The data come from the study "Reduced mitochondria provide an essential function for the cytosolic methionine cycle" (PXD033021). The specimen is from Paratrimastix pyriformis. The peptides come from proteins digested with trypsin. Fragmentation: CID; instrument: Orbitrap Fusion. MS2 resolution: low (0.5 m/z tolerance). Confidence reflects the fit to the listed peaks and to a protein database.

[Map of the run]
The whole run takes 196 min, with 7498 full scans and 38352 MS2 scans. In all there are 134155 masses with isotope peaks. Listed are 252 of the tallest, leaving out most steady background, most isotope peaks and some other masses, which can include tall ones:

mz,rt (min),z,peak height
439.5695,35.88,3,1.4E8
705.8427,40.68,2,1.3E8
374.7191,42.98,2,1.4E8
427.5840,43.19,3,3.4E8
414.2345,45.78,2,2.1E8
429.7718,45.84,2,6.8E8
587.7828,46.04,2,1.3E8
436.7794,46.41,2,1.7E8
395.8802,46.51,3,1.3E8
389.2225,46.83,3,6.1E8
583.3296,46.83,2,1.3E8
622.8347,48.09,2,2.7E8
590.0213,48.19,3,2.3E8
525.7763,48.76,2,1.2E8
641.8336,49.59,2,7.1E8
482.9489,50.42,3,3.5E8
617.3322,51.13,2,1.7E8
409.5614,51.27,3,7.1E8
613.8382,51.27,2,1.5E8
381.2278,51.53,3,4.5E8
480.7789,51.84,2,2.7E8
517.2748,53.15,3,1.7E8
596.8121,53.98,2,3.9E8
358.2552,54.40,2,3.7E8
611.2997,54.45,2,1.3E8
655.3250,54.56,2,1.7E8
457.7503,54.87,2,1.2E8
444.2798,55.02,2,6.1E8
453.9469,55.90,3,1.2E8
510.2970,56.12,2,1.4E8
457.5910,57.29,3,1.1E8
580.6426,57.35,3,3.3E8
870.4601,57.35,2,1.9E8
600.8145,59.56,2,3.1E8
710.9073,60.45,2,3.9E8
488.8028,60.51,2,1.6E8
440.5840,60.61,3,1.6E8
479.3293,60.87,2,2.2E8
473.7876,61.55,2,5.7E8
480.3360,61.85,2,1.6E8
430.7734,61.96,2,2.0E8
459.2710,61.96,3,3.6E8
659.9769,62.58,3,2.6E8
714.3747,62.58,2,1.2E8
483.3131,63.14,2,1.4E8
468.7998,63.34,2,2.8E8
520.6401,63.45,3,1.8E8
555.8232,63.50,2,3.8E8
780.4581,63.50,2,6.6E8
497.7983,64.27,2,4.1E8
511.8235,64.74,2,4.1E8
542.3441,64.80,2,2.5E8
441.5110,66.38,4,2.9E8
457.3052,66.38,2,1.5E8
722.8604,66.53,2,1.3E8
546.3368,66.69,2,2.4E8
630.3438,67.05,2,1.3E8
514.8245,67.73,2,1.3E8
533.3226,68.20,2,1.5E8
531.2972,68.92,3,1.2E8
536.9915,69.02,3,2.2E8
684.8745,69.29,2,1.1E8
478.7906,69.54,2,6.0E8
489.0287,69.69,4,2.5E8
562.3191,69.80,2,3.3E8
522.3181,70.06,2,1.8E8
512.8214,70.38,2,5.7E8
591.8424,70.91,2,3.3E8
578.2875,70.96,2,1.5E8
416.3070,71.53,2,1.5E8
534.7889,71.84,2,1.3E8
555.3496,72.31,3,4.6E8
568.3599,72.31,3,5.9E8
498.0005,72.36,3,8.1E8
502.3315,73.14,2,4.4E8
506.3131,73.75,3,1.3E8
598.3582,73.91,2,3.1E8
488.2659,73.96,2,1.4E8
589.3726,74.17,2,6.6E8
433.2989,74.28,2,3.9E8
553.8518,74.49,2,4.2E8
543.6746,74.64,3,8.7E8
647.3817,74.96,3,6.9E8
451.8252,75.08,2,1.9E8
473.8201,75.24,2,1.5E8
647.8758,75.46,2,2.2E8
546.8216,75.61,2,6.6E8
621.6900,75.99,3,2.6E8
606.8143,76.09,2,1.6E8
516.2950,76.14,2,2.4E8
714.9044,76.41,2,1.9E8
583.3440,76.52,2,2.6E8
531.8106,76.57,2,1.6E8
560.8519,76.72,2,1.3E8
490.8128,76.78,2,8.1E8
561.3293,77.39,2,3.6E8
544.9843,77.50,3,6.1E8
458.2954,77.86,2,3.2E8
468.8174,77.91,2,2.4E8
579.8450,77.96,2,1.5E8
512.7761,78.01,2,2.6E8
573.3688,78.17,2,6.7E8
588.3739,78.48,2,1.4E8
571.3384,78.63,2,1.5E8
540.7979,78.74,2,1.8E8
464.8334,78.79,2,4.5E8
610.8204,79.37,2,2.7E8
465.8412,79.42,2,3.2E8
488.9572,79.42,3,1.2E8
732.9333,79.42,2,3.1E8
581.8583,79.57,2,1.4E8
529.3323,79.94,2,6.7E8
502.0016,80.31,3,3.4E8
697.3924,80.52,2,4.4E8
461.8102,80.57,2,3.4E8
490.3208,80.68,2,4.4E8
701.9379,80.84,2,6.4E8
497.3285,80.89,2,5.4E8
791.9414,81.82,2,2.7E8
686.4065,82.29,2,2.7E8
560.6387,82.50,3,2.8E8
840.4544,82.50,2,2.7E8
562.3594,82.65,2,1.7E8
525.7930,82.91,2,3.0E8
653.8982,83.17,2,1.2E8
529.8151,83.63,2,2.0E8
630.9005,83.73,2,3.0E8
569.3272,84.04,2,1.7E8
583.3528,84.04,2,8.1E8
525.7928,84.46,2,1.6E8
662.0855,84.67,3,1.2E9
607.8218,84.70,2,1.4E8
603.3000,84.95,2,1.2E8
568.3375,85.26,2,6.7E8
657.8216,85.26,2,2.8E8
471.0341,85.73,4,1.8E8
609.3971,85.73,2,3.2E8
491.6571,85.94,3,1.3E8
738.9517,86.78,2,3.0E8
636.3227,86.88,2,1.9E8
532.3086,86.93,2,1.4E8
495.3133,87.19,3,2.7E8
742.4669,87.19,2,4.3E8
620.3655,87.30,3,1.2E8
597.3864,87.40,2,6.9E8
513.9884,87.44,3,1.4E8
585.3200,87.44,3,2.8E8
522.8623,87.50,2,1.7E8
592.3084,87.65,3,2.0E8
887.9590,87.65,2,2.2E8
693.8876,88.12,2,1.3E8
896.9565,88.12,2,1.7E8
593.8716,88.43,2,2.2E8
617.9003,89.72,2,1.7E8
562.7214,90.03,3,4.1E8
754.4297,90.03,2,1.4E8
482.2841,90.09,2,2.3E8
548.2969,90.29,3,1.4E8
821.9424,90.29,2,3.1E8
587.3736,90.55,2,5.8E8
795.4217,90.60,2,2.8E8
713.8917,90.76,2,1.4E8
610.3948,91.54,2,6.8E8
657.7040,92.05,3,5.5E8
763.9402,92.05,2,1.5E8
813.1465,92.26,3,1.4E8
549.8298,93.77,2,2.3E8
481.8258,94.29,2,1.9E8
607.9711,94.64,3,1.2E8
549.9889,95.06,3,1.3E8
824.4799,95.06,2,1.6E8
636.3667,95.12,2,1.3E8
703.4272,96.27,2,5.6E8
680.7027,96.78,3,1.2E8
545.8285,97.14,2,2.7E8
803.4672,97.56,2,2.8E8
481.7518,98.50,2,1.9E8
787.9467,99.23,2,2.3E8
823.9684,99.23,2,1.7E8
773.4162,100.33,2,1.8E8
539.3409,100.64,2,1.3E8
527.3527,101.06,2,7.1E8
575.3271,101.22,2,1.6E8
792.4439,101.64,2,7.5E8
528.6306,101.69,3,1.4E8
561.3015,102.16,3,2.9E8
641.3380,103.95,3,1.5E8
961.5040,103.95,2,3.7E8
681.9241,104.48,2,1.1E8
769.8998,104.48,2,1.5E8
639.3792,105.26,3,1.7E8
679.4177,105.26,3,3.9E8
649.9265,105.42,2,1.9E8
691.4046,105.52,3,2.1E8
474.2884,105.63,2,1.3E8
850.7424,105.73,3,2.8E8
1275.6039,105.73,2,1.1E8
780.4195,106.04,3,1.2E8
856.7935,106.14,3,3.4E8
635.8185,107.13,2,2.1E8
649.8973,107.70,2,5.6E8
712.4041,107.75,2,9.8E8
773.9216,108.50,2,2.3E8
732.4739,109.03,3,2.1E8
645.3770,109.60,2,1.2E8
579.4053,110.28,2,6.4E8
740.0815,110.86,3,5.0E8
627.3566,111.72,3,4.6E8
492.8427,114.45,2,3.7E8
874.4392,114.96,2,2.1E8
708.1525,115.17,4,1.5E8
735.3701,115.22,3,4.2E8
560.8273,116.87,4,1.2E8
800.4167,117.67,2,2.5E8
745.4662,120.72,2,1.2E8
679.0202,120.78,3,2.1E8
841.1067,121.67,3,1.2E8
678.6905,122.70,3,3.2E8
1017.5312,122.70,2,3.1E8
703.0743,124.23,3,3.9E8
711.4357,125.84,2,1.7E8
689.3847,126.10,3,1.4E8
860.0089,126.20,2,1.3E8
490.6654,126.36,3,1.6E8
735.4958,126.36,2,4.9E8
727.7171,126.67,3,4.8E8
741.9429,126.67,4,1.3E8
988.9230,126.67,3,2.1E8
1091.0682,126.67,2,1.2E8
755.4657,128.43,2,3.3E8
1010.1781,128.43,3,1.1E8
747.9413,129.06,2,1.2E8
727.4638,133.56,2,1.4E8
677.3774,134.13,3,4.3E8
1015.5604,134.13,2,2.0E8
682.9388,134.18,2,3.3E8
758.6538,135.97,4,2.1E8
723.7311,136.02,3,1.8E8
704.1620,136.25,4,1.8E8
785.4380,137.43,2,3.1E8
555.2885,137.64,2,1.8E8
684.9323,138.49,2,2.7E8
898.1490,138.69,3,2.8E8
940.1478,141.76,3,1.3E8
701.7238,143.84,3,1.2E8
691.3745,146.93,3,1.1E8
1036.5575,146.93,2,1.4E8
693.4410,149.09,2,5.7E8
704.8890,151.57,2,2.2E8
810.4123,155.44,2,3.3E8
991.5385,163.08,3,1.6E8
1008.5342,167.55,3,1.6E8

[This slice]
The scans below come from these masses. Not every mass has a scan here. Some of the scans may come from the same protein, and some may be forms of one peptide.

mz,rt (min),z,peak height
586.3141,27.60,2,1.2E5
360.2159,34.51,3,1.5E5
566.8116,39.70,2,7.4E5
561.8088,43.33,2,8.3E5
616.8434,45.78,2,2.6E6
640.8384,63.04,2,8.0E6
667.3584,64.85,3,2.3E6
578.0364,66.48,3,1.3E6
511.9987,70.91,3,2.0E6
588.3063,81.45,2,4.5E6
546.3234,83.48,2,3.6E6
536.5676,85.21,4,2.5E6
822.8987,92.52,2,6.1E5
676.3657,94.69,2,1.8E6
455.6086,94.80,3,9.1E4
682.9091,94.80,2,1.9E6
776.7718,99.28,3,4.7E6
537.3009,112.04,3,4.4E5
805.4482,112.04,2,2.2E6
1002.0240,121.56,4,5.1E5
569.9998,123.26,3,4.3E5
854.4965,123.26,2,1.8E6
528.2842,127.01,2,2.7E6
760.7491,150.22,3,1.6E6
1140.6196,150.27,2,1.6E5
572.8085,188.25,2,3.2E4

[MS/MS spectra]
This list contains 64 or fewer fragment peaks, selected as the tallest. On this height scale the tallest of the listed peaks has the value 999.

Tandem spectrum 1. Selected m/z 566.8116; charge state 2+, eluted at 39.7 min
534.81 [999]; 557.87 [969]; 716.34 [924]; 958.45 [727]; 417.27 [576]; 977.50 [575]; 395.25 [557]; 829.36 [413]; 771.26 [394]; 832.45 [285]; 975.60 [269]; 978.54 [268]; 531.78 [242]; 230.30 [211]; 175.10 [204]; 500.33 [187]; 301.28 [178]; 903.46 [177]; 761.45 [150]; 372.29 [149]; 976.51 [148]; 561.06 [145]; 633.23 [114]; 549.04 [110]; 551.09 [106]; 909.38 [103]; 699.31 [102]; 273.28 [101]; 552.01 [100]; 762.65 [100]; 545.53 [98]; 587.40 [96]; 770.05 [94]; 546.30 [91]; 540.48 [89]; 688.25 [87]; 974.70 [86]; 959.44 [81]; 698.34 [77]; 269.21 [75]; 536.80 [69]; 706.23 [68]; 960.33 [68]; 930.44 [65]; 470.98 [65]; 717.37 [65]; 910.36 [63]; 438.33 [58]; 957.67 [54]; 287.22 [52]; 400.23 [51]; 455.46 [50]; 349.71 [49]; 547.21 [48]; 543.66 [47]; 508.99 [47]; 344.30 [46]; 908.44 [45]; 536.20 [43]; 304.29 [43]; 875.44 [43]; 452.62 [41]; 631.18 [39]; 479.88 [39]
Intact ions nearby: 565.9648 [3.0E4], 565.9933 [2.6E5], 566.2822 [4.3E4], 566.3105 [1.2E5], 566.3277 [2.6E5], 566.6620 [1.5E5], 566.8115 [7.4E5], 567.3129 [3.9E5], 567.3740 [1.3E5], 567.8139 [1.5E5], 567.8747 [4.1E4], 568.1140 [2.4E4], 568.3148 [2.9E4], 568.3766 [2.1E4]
Peak assignments:
y(1) 175.10
y(2) 304.29
y(3) 417.27
y(4) 546.30
y(5) 633.23
y(6) 761.45
y(7) 832.45
b(1) 301.28
b(2) 372.29
b(3) 500.33
b(4) 587.40
b(5) 716.34
b(6) 829.36
b(7) 958.45
y(2)-NH3 287.22
y(3)-NH3 400.23
b(5)-H2O 698.34
b(5)-NH3 699.31
a(1) 273.28
a(2) 344.30
precursor-H2O^2 557.87
b(5)+i 717.37
b(7)+i 959.44
Shortlist:
1. [+229.1629]-AAQSEIER [0.99]

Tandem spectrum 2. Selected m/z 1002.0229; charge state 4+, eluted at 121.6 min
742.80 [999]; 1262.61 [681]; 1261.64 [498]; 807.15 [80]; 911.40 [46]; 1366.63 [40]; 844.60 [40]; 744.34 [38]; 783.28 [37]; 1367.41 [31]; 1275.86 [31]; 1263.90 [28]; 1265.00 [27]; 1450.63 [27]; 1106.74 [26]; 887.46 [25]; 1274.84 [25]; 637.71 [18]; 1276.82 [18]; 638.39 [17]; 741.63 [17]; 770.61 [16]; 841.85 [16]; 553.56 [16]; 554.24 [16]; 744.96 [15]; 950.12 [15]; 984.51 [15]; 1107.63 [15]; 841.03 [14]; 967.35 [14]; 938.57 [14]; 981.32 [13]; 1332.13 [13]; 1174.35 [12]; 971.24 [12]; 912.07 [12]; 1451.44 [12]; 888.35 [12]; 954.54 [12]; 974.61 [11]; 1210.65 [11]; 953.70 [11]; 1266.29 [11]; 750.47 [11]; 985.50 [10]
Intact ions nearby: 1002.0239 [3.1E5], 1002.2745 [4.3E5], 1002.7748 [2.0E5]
Peak assignments:
y(9) 1106.74
y(11) 1274.84
b(17)^3 807.15
b(20)^2 1366.63
b(22)^2 1450.63
y(9)+i 1107.63
Shortlist:
1. [+229.1629]-AEEEEEVK[+229.1629]EEEEAEEVALEAPAPAPAPVTPK[+229.1629] [0.60]

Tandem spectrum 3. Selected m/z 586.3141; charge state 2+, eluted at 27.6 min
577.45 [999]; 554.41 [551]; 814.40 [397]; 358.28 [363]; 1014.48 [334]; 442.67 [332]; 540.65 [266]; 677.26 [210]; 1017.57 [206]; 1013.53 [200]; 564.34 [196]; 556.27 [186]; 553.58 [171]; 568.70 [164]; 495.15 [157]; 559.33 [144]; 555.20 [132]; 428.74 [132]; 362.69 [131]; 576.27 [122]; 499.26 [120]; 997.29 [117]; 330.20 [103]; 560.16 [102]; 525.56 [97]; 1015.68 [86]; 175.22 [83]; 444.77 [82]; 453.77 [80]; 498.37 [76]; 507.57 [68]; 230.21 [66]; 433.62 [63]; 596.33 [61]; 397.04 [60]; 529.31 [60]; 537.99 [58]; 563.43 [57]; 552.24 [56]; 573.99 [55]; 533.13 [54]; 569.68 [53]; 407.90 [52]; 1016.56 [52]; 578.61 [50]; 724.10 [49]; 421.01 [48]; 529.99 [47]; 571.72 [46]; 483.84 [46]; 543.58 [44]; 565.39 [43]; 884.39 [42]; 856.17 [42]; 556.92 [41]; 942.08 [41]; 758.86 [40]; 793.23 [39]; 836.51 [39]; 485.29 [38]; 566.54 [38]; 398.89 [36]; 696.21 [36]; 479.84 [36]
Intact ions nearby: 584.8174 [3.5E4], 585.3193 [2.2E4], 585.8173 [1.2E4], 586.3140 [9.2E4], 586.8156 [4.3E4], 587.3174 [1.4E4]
Peak assignments:
y(1) 175.22
y(5) 576.27
y(6) 677.26
y(7) 814.40
y(7)^2 407.90
b(1) 358.28
b(2) 495.15
b(3) 596.33
b(5)^2 362.69
b(6) 884.39
b(6)^2 442.67
b(7) 997.29
b(7)^2 499.26
a(1) 330.20
precursor-H2O^2 577.45
Shortlist:
1. [+229.1629]-QHTGAC[+57.0215]LR [0.70]

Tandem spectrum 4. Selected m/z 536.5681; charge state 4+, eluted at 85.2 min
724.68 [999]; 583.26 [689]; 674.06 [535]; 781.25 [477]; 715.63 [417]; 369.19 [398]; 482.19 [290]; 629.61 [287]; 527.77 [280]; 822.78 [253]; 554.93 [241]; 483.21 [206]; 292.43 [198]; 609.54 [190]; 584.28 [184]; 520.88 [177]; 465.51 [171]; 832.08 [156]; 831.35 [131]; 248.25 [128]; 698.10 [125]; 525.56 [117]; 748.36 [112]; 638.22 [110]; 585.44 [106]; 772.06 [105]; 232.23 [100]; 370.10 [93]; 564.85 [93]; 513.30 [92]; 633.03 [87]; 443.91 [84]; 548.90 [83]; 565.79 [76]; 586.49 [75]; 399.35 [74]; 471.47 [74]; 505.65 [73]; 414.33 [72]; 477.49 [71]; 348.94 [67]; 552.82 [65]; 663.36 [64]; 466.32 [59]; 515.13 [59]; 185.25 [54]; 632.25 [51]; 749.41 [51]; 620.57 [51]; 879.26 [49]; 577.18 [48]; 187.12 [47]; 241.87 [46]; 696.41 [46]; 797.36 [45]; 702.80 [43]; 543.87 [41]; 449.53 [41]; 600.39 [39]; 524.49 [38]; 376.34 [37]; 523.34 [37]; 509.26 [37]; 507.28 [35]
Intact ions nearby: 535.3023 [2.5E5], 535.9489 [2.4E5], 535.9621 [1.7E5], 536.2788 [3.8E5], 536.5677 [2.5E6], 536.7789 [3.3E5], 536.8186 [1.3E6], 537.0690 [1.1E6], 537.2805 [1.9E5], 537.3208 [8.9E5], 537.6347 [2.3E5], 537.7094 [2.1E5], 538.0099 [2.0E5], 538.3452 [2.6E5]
Peak assignments: no assignments
Shortlist: no reliable match

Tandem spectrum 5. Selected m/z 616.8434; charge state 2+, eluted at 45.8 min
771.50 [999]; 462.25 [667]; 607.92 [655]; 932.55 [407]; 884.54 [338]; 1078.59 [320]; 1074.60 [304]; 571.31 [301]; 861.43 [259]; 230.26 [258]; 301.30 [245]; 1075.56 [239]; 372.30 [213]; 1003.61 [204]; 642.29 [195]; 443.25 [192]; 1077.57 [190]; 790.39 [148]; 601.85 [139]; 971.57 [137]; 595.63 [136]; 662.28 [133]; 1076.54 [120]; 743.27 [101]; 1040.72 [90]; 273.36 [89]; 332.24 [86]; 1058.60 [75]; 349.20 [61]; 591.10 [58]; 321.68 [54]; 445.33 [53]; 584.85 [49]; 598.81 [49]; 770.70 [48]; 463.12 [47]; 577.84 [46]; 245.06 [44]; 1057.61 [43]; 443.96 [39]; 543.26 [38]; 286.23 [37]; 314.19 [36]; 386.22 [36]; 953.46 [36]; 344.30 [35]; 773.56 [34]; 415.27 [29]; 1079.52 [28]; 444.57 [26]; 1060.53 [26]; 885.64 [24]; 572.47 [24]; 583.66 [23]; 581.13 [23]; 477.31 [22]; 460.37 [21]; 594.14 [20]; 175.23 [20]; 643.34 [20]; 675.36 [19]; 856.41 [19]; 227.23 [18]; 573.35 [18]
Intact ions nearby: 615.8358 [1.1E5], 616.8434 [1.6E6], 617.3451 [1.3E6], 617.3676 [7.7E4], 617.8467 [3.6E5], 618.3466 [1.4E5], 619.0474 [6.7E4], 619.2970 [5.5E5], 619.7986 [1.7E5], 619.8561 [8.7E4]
Peak assignments:
y(1) 175.23
y(3) 349.20
y(4) 462.25
y(6) 662.28
y(7) 790.39
y(8) 861.43
y(9) 932.55
b(1) 301.30
b(2) 372.30
b(3) 443.25
b(4) 571.31
b(5) 642.29
b(6) 771.50
b(7) 884.54
b(8) 971.57
b(9) 1058.60
y(2)-NH3 245.06
y(4)-NH3 445.33
b(8)-H2O 953.46
b(9)-H2O 1040.72
a(1) 273.36
a(2) 344.30
a(3) 415.27
a(4) 543.26
precursor-H2O^2 607.92
y(4)+i 463.12
b(4)+i 572.47
b(5)+i 643.34
b(7)+i 885.64
Shortlist:
1. [+229.1629]-AAAQAEISSR [0.99]

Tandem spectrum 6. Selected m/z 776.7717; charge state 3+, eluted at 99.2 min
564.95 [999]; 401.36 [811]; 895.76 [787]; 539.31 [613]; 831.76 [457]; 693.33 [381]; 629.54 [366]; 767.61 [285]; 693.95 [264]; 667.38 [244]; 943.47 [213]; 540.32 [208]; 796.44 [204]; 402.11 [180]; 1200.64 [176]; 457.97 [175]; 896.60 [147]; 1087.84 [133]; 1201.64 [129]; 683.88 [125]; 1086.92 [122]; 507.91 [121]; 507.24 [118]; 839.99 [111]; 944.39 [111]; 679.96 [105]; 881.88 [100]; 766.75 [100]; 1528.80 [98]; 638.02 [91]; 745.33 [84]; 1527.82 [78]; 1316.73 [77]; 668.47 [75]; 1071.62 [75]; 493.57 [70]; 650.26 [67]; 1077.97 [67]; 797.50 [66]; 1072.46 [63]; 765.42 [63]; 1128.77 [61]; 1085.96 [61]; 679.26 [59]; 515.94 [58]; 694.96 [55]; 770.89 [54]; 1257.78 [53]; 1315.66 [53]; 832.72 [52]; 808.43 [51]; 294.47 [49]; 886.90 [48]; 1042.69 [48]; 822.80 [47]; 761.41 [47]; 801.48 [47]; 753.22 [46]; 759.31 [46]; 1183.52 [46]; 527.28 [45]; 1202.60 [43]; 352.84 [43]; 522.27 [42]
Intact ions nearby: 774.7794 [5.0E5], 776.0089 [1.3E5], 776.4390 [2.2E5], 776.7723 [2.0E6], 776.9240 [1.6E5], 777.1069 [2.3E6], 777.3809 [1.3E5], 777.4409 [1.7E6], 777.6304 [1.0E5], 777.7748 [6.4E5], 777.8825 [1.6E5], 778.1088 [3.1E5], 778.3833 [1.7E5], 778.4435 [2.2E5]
Peak assignments:
y(5) 539.31
y(6) 667.38
y(7) 796.44
y(8) 943.47
y(9) 1071.62
y(10) 1200.64
y(11) 1315.66
y(13) 1527.82
b(3) 801.48
b(3)^2 401.36
b(4)^2 457.97
b(5)^2 507.24
b(6) 1128.77
b(6)^2 564.95
b(7) 1257.78
b(7)^2 629.54
b(8)^2 693.33
b(9)^2 766.75
b(10)^2 831.76
b(11)^2 895.76
y(5)-NH3 522.27
y(9)-H2O^2 527.28
y(10)-NH3 1183.52
precursor-H2O^3 770.89
y(5)+i 540.32
y(7)+i 797.50
y(8)+i 944.39
y(9)+i 1072.46
y(10)+i 1201.64
Shortlist:
1. [+229.1629]-K[+229.1629]VDLVDEQFEQPPVAR [0.99]

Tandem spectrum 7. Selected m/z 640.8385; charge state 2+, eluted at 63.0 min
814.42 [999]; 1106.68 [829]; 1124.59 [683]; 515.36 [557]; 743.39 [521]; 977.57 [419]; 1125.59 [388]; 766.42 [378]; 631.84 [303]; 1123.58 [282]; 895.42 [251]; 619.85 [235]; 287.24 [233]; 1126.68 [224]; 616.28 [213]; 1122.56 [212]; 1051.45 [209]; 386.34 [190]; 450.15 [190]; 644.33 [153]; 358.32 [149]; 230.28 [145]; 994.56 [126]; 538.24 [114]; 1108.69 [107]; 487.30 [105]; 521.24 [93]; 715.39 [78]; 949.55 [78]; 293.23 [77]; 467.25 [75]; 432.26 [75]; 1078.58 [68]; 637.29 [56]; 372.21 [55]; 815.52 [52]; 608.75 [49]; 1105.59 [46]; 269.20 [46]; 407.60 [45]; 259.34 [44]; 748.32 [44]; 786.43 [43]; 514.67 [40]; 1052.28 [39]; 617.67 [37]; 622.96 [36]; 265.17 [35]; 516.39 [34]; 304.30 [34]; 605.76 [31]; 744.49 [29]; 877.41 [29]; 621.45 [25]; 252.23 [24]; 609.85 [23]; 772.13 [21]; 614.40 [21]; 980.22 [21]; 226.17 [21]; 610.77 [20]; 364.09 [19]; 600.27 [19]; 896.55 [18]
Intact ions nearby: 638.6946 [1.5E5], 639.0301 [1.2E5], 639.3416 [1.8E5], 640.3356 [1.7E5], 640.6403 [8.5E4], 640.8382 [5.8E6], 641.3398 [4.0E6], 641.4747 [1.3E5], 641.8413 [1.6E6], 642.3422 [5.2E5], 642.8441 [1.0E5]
Peak assignments:
y(2) 304.30
y(3) 467.25
y(4) 538.24
y(5) 637.29
y(6) 766.42
y(7) 895.42
y(8) 994.56
b(1) 287.24
b(2) 386.34
b(3) 515.36
b(4) 644.33
b(5) 743.39
b(6) 814.42
b(7) 977.57
b(8) 1106.68
y(3)-NH3 450.15
y(4)-NH3 521.24
y(6)-H2O 748.32
y(7)-H2O 877.41
a(1) 259.34
a(2) 358.32
a(3) 487.30
a(7) 949.55
a(8) 1078.58
precursor-H2O^2 631.84
b(3)+i 516.39
b(5)+i 744.49
b(6)+i 815.52
y(7)+i 896.55
Shortlist:
1. [+229.1629]-GVEEVAYER [0.99]

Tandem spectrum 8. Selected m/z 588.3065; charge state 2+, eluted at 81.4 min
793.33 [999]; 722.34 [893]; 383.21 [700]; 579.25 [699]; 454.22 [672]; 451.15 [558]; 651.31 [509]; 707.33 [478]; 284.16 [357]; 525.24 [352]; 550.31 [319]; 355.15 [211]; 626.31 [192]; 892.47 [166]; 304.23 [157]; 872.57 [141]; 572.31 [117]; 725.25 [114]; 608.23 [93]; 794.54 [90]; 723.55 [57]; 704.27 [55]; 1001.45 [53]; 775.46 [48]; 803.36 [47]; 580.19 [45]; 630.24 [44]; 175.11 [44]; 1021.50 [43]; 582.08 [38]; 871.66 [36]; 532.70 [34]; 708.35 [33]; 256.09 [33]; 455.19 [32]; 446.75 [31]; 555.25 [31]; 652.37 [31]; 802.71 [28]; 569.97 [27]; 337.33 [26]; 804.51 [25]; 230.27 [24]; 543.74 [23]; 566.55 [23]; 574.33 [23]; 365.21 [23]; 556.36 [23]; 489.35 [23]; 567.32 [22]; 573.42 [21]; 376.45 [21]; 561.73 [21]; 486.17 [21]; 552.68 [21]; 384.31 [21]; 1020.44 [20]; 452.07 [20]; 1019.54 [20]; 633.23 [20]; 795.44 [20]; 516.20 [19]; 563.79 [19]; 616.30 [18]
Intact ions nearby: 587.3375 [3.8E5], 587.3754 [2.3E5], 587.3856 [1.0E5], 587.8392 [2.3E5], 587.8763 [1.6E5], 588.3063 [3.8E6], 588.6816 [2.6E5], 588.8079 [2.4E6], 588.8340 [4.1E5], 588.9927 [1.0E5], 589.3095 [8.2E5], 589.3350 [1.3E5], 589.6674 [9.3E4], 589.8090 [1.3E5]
Peak assignments: no assignments
Shortlist: no reliable match

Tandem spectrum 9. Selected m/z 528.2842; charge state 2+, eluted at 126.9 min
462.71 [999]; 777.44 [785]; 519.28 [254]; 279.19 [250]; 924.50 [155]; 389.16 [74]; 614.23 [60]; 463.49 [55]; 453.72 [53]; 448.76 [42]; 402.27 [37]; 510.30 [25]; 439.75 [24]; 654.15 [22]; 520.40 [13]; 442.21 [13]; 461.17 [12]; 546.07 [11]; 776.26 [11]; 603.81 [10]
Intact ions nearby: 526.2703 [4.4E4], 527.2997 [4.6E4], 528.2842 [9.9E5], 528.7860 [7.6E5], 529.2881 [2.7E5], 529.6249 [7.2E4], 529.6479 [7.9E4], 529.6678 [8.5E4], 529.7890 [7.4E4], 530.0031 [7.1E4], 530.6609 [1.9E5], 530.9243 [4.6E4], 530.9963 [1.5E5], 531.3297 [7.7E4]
Peak assignments:
y(2) 279.19
y(3) 442.21
b(2) 402.27
b(4) 614.23
b(5) 777.44
b(6) 924.50
precursor-H2O^2 519.28
Shortlist:
1. [+229.1629]-ATPDYFL [0.85]

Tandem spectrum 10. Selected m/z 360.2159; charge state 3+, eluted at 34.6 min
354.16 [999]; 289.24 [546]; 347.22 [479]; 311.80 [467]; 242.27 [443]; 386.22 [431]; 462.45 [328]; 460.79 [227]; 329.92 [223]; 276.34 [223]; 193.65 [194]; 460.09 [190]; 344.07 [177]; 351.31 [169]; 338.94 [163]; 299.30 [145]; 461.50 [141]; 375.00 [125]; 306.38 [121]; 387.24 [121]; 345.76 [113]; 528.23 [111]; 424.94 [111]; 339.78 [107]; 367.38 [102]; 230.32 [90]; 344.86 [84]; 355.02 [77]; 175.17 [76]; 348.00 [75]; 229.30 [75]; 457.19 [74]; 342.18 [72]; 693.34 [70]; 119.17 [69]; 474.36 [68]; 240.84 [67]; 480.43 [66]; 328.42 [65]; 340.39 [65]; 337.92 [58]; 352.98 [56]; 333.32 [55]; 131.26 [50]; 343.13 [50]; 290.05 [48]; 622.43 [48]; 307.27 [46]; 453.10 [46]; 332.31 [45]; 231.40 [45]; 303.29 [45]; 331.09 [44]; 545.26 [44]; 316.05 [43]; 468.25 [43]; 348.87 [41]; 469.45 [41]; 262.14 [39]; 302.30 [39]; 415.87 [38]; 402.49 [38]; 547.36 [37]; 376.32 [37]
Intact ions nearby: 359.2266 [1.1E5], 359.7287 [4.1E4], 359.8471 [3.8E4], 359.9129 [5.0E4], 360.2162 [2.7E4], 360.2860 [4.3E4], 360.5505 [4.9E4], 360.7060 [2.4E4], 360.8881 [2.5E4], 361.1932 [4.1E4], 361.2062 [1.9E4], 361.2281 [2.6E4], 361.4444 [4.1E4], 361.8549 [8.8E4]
Peak assignments:
y(1) 175.17
y(3) 289.24
y(4) 386.22
y(4)^2 193.65
y(5) 457.19
y(5)^2 229.30
y(6) 528.23
b(1) 367.38
b(2) 480.43
b(3)^2 276.34
b(4) 622.43
b(4)^2 311.80
b(5) 693.34
b(5)^2 347.22
precursor-H2O^3 354.16
y(4)+i 387.24
Shortlist:
1. [+229.1629]-HLAAAPGGR [0.99]

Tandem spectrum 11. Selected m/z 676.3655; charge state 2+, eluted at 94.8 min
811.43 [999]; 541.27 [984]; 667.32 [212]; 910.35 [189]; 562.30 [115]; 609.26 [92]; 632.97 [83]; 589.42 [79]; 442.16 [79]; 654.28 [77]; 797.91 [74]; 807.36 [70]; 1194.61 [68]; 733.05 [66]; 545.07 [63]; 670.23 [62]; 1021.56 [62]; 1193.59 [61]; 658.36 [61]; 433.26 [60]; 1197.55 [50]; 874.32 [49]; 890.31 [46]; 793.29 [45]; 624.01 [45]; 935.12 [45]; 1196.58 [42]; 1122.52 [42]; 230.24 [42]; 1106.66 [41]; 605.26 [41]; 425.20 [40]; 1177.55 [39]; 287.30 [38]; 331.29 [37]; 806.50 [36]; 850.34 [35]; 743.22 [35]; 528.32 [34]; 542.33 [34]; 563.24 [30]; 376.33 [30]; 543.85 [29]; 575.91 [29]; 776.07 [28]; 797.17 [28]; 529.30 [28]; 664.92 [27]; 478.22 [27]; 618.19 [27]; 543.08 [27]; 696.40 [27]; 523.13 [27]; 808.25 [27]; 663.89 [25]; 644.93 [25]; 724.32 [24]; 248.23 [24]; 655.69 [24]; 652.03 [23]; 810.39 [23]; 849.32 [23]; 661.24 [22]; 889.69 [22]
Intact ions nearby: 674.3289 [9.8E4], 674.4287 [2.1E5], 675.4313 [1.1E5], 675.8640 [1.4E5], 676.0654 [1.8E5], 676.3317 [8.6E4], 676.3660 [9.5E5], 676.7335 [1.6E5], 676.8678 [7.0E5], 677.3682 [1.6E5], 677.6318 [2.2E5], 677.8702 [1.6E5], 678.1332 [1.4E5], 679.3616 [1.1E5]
Peak assignments:
y(4) 442.16
y(5) 541.27
y(7) 743.22
y(8) 874.32
y(9) 1021.56
b(1) 331.29
b(2) 478.22
b(3) 609.26
b(4) 696.40
b(5) 811.43
b(6) 910.35
b(8) 1106.66
b(9) 1177.55
y(4)-NH3 425.20
b(5)-H2O 793.29
precursor-H2O^2 667.32
y(5)+i 542.33
Shortlist:
1. [+229.1629]-TFMSDVPVAR [0.99]

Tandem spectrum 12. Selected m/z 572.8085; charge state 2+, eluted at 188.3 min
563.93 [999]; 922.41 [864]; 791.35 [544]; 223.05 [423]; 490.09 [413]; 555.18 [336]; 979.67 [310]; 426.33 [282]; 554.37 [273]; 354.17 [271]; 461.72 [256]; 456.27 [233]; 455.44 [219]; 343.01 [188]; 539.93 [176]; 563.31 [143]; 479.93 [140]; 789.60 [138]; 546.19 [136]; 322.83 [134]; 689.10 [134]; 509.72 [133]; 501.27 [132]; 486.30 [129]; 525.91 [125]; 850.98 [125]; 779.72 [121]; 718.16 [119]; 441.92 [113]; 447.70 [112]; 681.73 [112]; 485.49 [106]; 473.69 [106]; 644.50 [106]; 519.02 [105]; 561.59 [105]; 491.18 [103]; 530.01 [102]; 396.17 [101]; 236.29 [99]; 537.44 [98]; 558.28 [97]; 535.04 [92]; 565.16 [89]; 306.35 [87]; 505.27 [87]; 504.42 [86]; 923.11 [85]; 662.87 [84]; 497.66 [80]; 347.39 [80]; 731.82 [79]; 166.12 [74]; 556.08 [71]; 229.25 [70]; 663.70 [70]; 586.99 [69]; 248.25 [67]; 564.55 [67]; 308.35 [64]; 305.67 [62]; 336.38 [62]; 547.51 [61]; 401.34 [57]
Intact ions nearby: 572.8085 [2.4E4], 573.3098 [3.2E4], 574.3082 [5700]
Peak assignments:
y(1) 166.12
y(2) 223.05
y(3) 354.17
y(4) 501.27
y(5) 558.28
y(6) 689.10
b(1) 343.01
b(2) 456.27
b(4) 644.50
b(5) 791.35
b(6) 922.41
b(7) 979.67
precursor-H2O^2 563.93
Shortlist:
1. [+229.1629]-LIMGFMGF [0.99]

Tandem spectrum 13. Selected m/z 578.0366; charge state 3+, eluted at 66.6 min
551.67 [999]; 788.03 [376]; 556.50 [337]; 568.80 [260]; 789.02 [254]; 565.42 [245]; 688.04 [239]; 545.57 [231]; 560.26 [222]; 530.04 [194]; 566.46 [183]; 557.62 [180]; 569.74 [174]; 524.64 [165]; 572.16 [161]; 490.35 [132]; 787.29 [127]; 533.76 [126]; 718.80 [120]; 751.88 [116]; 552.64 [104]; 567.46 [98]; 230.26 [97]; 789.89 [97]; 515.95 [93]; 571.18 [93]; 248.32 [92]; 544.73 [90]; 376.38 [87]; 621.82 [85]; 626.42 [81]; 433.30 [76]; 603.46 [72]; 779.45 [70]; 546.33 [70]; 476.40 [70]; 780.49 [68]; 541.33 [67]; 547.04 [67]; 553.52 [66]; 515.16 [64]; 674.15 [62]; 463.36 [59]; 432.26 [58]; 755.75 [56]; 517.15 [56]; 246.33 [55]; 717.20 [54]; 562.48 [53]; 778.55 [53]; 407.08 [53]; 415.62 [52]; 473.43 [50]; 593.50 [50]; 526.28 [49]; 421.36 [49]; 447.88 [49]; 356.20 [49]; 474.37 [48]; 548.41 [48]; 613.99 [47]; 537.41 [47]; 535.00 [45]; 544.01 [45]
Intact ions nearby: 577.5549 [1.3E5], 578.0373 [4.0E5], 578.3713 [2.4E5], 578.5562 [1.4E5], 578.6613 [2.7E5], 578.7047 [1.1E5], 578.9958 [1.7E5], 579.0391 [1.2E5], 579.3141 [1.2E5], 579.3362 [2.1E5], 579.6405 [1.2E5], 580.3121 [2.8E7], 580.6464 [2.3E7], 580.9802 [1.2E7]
Peak assignments:
y(1) 376.38
y(2) 490.35
y(3) 603.46
b(5)^2 530.04
b(6)^2 565.42
b(7)^2 621.82
b(6)-H2O^2 556.50
precursor-H2O^3 572.16
Shortlist:
1. [+229.1629]-LK[+229.1629]ETQAINK[+229.1629] [0.75]

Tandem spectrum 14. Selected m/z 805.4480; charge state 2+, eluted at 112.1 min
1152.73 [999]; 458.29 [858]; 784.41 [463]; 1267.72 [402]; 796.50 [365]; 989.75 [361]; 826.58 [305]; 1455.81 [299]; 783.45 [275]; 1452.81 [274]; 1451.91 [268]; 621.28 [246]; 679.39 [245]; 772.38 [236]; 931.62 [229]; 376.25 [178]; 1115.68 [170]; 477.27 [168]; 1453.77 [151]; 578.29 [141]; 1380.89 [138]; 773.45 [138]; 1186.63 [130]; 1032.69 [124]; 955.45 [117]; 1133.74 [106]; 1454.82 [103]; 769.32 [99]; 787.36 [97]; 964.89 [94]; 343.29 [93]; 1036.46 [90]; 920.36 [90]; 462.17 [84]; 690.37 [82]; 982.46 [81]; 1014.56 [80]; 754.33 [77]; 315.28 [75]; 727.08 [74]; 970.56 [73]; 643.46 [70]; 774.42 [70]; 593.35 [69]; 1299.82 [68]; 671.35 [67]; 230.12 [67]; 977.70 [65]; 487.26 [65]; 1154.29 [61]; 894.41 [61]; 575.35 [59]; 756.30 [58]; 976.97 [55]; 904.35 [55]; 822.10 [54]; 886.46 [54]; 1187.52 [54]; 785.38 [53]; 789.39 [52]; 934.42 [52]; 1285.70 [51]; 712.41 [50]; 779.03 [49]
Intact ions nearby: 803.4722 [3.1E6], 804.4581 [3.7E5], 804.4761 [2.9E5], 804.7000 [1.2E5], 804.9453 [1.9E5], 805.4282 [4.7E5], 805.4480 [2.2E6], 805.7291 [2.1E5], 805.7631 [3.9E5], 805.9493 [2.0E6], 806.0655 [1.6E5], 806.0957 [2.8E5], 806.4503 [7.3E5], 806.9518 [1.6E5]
Peak assignments:
y(1) 376.25
y(2) 477.27
y(3) 578.29
y(4) 679.39
y(5) 826.58
y(6) 989.75
y(7) 1152.73
y(8) 1267.72
b(1) 343.29
b(2) 458.29
b(3) 621.28
b(4) 784.41
b(5) 931.62
b(6) 1032.69
b(7) 1133.74
b(6)-H2O 1014.56
b(7)-H2O 1115.68
a(1) 315.28
a(3) 593.35
precursor-H2O^2 796.50
b(4)+i 785.38
Shortlist:
1. [+229.1629]-IDYYFTTTK[+229.1629] [0.99]

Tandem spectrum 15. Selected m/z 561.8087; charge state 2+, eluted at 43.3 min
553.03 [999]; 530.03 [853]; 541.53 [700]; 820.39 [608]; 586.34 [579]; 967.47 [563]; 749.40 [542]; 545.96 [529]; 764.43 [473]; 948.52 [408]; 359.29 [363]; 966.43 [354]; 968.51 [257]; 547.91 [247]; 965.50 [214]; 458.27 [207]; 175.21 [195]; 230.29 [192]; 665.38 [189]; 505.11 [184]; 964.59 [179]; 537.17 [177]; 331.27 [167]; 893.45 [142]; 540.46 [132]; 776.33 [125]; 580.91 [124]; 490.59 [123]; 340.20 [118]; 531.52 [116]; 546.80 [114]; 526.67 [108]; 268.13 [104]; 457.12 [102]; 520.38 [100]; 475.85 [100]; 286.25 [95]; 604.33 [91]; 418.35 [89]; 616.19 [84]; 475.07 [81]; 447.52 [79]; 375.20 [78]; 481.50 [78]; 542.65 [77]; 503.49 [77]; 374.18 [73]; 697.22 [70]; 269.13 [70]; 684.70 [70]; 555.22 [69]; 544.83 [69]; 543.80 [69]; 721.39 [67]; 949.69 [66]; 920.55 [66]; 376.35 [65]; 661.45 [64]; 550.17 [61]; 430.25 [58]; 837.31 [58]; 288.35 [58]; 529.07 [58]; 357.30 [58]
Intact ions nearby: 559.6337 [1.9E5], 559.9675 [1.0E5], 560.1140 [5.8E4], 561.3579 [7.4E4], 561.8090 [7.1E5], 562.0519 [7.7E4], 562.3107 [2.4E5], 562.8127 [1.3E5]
Peak assignments:
y(1) 175.21
y(3) 374.18
y(4) 537.17
y(5) 665.38
y(6) 764.43
b(1) 359.29
b(2) 458.27
b(3) 586.34
b(4) 749.40
b(5) 820.39
b(6) 948.52
y(2)-NH3 286.25
a(1) 331.27
a(2) 430.25
a(4) 721.39
a(6) 920.55
precursor-H2O^2 553.03
b(6)+i 949.69
Shortlist:
1. [+229.1629]-EVQYAQR [0.99]

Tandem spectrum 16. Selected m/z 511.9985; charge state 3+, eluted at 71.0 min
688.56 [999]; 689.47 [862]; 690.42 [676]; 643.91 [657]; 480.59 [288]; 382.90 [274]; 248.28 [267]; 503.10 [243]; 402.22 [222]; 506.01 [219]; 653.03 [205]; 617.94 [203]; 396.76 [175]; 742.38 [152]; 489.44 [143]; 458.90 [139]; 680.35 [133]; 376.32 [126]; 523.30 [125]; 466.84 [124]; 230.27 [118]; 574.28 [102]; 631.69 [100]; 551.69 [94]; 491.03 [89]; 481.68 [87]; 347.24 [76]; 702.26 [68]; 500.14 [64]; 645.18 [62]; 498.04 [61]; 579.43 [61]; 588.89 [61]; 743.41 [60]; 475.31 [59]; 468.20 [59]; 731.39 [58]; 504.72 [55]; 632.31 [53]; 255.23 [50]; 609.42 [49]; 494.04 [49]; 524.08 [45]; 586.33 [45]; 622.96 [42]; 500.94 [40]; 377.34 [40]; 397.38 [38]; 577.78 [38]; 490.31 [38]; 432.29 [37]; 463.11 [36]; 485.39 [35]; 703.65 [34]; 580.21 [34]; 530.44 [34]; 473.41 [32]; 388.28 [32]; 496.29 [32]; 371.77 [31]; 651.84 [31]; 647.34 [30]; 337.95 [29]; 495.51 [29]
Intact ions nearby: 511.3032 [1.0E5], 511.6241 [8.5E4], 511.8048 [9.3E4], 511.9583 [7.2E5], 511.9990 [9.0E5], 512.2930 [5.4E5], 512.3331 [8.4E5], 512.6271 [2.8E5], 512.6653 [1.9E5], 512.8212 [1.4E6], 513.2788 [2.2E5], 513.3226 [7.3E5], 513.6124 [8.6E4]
Peak assignments:
y(1) 376.32
y(2) 489.44
y(4) 731.39
b(3)^2 402.22
b(4)^2 458.90
b(5)^2 523.30
y(1)+i 377.34
y(2)+i 490.31
Shortlist:
1. [+229.1629]-SK[+229.1629]ELELK[+229.1629] [0.90]

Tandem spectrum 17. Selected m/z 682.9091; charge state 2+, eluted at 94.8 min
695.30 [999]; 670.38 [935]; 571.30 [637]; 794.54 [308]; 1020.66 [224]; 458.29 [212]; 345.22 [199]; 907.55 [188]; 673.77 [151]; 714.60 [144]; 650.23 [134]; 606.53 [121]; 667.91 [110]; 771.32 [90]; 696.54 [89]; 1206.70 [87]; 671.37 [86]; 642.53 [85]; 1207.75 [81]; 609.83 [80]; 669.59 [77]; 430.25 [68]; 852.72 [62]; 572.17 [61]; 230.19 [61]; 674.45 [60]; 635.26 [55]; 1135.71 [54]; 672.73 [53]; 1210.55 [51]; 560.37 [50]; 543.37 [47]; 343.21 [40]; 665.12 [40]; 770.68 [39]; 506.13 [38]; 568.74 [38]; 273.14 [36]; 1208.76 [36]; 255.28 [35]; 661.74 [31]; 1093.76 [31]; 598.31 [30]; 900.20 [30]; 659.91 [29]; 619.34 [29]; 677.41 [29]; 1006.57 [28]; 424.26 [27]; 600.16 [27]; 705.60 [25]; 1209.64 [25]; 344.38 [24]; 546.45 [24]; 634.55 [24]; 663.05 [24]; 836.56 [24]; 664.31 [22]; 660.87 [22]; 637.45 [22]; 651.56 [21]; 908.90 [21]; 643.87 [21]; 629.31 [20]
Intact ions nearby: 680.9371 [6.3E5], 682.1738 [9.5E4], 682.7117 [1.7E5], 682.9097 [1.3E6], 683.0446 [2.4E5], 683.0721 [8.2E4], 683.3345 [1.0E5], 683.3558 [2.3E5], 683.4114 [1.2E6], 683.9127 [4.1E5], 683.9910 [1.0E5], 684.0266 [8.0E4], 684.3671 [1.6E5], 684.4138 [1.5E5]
Peak assignments:
y(6) 598.31
y(7) 695.30
y(8) 794.54
y(9) 907.55
y(10) 1020.66
b(1) 345.22
b(2) 458.29
b(3) 571.30
b(4) 670.38
b(8) 1006.57
b(9) 1093.76
y(7)-H2O 677.41
a(3) 543.37
a(4) 642.53
a(6) 836.56
precursor-H2O^2 673.77
b(3)+i 572.17
b(4)+i 671.37
Shortlist:
1. [+229.1629]-DLLVPPAASPR [0.99]

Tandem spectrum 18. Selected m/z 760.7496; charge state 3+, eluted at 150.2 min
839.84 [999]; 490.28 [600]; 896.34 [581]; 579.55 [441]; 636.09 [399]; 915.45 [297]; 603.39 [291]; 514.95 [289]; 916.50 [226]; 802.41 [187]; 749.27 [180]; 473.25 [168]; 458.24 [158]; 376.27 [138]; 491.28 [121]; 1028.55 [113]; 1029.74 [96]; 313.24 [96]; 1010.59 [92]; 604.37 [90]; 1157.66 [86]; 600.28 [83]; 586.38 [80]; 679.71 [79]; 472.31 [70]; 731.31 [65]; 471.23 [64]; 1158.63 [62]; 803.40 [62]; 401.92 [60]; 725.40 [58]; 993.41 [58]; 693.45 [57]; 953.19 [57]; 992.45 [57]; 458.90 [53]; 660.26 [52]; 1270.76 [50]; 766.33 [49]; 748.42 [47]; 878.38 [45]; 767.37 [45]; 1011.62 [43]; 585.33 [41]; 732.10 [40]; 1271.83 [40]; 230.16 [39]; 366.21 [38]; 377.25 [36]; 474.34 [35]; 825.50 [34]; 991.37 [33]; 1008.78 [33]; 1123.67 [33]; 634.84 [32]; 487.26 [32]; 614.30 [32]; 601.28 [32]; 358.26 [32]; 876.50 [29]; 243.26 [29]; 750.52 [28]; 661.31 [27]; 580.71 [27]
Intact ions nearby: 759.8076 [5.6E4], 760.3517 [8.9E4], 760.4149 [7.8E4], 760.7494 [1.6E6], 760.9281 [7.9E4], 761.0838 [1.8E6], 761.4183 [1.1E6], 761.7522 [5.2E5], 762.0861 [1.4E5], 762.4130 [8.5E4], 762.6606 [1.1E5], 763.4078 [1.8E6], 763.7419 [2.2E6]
Peak assignments:
y(1) 376.27
y(2) 490.28
y(3) 603.39
y(7) 1123.67
b(4) 660.26
b(5) 731.31
b(6) 802.41
b(7) 915.45
b(7)^2 458.24
b(8) 1028.55
b(8)^2 514.95
b(9) 1157.66
b(9)^2 579.55
b(10) 1270.76
b(10)^2 636.09
b(11)^2 693.45
b(13)^2 839.84
b(14)^2 896.34
b(15)^2 953.19
y(1)-H2O 358.26
y(2)-H2O 472.31
y(2)-NH3 473.25
y(3)-NH3 586.38
y(4)-H2O 748.42
y(6)-H2O 992.45
y(6) or b(8)-H2O 1010.59
y(1)+i 377.25
y(2)-NH3+i 474.34
y(2)+i 491.28
y(3)+i 604.37
b(4)+i 661.31
b(6)+i 803.40
b(9)+i 1158.63
b(10)+i 1271.83
Shortlist:
1. [+229.1629]-C[+57.0215]GNVAAILELDEYLNK[+229.1629] [0.99]

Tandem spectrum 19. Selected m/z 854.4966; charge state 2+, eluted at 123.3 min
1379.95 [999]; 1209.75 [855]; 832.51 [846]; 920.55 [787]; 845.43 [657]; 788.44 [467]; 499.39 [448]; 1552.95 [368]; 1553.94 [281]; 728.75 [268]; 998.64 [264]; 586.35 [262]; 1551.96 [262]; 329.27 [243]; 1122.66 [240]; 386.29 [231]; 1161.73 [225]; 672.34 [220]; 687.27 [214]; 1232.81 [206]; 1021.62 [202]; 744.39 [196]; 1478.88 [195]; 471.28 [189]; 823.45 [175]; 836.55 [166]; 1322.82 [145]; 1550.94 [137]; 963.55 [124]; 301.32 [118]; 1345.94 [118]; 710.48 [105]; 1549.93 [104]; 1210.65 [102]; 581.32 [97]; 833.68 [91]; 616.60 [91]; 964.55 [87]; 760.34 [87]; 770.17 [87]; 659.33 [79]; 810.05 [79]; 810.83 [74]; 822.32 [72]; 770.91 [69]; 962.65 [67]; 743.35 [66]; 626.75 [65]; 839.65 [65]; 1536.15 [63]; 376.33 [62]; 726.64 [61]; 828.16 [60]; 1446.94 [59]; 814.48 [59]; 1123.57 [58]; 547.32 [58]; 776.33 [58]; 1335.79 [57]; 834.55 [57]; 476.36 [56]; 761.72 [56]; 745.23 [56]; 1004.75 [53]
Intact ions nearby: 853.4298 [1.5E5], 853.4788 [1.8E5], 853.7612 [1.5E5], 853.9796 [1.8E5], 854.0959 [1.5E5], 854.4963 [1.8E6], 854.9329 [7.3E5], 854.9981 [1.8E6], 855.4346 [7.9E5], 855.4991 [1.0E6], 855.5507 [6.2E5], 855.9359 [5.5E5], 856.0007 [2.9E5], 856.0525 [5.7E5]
Peak assignments:
y(4) 476.36
y(5) 547.32
y(6) 710.48
y(7) 823.45
y(8) 920.55
y(9) 1021.62
y(10) 1122.66
y(11) 1209.75
y(12) 1322.82
y(13) 1379.95
b(1) 329.27
b(2) 386.29
b(3) 499.39
b(4) 586.35
b(6) 788.44
b(8) 998.64
b(9) 1161.73
b(10) 1232.81
b(11) 1345.94
b(12) 1446.94
a(1) 301.32
a(3) 471.28
a(5) 659.33
precursor-H2O^2 845.43
y(10)+i 1123.57
y(11)+i 1210.65
Shortlist:
1. [+229.1629]-VGLSTTPLYALTSR [0.99]

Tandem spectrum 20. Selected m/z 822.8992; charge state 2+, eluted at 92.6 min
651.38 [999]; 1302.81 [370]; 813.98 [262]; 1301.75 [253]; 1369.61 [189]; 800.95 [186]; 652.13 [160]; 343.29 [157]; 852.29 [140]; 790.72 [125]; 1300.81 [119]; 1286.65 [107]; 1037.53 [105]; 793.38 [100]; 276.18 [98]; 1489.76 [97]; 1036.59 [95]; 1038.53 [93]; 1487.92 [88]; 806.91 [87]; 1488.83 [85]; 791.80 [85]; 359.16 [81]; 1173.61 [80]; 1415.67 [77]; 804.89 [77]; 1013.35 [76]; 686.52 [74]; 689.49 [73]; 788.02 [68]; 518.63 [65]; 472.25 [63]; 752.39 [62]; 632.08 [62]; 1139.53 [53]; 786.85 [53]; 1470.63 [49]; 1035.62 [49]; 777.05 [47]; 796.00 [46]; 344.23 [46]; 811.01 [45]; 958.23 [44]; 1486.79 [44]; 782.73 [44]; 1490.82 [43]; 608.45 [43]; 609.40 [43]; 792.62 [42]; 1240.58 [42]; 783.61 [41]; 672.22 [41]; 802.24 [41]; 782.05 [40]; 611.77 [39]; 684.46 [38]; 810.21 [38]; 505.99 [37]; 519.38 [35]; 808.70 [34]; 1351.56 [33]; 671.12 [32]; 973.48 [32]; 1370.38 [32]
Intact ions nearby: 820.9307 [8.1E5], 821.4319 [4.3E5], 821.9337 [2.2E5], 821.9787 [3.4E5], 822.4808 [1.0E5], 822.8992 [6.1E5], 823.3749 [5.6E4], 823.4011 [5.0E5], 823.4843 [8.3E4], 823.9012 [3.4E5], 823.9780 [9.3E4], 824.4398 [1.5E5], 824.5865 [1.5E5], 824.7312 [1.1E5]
Peak assignments:
y(2) 276.18
y(6) 793.38
y(9) 1173.61
y(10) 1286.65
b(1) 359.16
b(2) 472.25
b(4) 689.49
b(5) 852.29
b(6) 1038.53
b(7) 1139.53
b(8) 1240.58
b(9) 1369.61
b(10) 1470.63
b(9)-H2O 1351.56
precursor-H2O^2 813.98
Shortlist:
1. [+229.1629]-ELC[+57.0215]GYWTTETR [0.99]

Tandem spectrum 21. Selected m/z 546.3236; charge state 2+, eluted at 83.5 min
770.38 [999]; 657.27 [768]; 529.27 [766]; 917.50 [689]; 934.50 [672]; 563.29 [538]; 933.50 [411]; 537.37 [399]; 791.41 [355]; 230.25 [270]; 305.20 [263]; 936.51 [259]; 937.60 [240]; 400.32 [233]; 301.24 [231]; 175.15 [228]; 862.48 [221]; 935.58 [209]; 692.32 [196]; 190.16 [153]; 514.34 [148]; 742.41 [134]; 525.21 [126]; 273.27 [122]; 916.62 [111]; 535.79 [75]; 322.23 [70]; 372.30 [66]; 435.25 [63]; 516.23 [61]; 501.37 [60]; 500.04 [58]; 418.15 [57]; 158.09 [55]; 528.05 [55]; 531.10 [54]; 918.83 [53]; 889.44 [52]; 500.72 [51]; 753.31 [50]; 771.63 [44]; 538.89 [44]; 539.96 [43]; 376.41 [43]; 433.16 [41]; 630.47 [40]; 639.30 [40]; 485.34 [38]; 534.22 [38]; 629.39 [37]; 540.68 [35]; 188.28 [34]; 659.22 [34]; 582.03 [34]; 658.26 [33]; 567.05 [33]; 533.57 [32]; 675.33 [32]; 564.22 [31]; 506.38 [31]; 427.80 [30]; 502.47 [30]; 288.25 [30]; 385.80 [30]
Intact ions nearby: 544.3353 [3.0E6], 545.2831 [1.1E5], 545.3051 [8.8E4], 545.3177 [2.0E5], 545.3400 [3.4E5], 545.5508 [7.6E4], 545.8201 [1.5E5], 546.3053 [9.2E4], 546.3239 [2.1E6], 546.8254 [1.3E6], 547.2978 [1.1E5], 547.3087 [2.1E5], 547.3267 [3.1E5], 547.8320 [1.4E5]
Peak assignments:
y(1) 175.15
y(2) 322.23
y(3) 435.25
y(4) 563.29
y(5) 692.32
y(6) 791.41
b(1) 301.24
b(2) 400.32
b(3) 529.27
b(4) 657.27
b(5) 770.38
b(6) 917.50
y(1)-NH3 158.09
y(2)-NH3 305.20
y(3)-NH3 418.15
y(5)-NH3 675.33
b(4)-H2O 639.30
b(5)-NH3 753.31
a(1) 273.27
a(2) 372.30
a(3) 501.37
a(4) 629.39
a(5) 742.41
precursor-H2O^2 537.37
y(4)+i 564.22
b(4)+i 658.26
Shortlist:
1. [+229.1629]-AVEQIFR [0.99]

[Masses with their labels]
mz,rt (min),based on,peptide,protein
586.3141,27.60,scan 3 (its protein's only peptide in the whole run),[+229.1629]-QHTGAC[+57.0215]LR (uncertain),"Hapless 2 (A0ABQ8UEL8), if the peptide is right (rests on one peptide)"
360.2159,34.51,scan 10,[+229.1629]-HLAAAPGGR,F-box domain-containing protein (A0ABQ8U5X7)
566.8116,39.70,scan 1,[+229.1629]-AAQSEIER,F-box domain-containing protein (A0ABQ8U5X7)
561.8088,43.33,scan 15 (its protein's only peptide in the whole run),[+229.1629]-EVQYAQR,Protein farnesyltransferase/geranylgeranyltransferase type-1 subunit alpha (A0ABQ8UEK9) (rests on one peptide)
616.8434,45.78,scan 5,[+229.1629]-AAAQAEISSR,Uncharacterized protein (A0ABQ8UEW2)
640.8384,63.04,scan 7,[+229.1629]-GVEEVAYER,RBR-type E3 ubiquitin transferase (A0ABQ8V0M3)
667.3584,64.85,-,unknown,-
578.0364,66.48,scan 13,[+229.1629]-LK[+229.1629]ETQAINK[+229.1629] (uncertain),"Kinesin-like protein (A0ABQ8UVW2), if the peptide is right"
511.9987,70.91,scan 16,[+229.1629]-SK[+229.1629]ELELK[+229.1629],RBR-type E3 ubiquitin transferase (A0ABQ8V0M3)
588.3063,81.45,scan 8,unknown,-
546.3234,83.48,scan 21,[+229.1629]-AVEQIFR,Kinesin-like protein (A0ABQ8UVW2)
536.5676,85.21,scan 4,unknown,-
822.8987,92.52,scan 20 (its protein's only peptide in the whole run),[+229.1629]-ELC[+57.0215]GYWTTETR,Uncharacterized protein (A0ABQ8UJD7) (rests on one peptide)
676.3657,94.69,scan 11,[+229.1629]-TFMSDVPVAR,Uncharacterized protein (A0ABQ8UEW2)
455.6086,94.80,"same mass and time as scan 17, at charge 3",[+229.1629]-DLLVPPAASPR,Kinesin-like protein (A0ABQ8UVW2)
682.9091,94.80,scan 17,[+229.1629]-DLLVPPAASPR,Kinesin-like protein (A0ABQ8UVW2)
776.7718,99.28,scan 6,[+229.1629]-K[+229.1629]VDLVDEQFEQPPVAR,RBR-type E3 ubiquitin transferase (A0ABQ8V0M3)
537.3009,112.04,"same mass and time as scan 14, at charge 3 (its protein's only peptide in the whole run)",[+229.1629]-IDYYFTTTK[+229.1629],Haloacid dehalogenase-like hydrolase (A0ABQ8UE70) (rests on one peptide)
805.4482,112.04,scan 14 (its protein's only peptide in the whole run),[+229.1629]-IDYYFTTTK[+229.1629],Haloacid dehalogenase-like hydrolase (A0ABQ8UE70) (rests on one peptide)
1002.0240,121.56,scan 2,[+229.1629]-AEEEEEVK[+229.1629]EEEEAEEVALEAPAPAPAPVTPK[+229.1629] (uncertain),"S1 motif domain-containing protein (A0ABQ8UCD2), if the peptide is right"
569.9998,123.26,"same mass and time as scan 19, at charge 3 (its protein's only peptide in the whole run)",[+229.1629]-VGLSTTPLYALTSR,Uncharacterized protein (A0ABQ8UGY1) (rests on one peptide)
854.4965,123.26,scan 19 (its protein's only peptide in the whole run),[+229.1629]-VGLSTTPLYALTSR,Uncharacterized protein (A0ABQ8UGY1) (rests on one peptide)
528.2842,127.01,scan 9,[+229.1629]-ATPDYFL,Serine/threonine-protein phosphatase (A0ABQ8UBW1)
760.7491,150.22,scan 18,[+229.1629]-C[+57.0215]GNVAAILELDEYLNK[+229.1629],Serine/threonine-protein phosphatase (A0ABQ8UBW1)
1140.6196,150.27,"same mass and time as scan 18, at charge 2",[+229.1629]-C[+57.0215]GNVAAILELDEYLNK[+229.1629],Serine/threonine-protein phosphatase (A0ABQ8UBW1)
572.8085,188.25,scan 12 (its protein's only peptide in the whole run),[+229.1629]-LIMGFMGF,Phospholipid/glycerol acyltransferase domain-containing protein (A0ABQ8UII0) (rests on one peptide)

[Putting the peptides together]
- Scans 1 and 10: 2 peptides of F-box domain-containing protein (PAPYR_10428, A0ABQ8U5X7). These scans cover residues 263-271 and 1275-1282 of its 1430 residues.
- Scans 5 and 11: 2 peptides of Uncharacterized protein (PAPYR_6590, A0ABQ8UEW2). These scans cover residues 23-32 and 363-372 of its 552 residues.
- Scans 6, 7 and 16: 3 peptides of RBR-type E3 ubiquitin transferase (PAPYR_625, A0ABQ8V0M3). These scans cover residues 84-99, 245-253 and 411-417 of its 589 residues.
- Scans 9 and 18: 2 peptides of Serine/threonine-protein phosphatase (PAPYR_9481, A0ABQ8UBW1). These scans cover residues 271-286 and 306-312 of its 312 residues.
- Scans 17 and 21: 2 peptides of Kinesin-like protein (PAPYR_725, A0ABQ8UVW2). These scans cover residues 575-581 and 609-619 of its 806 residues. Scan 13 may belong here too.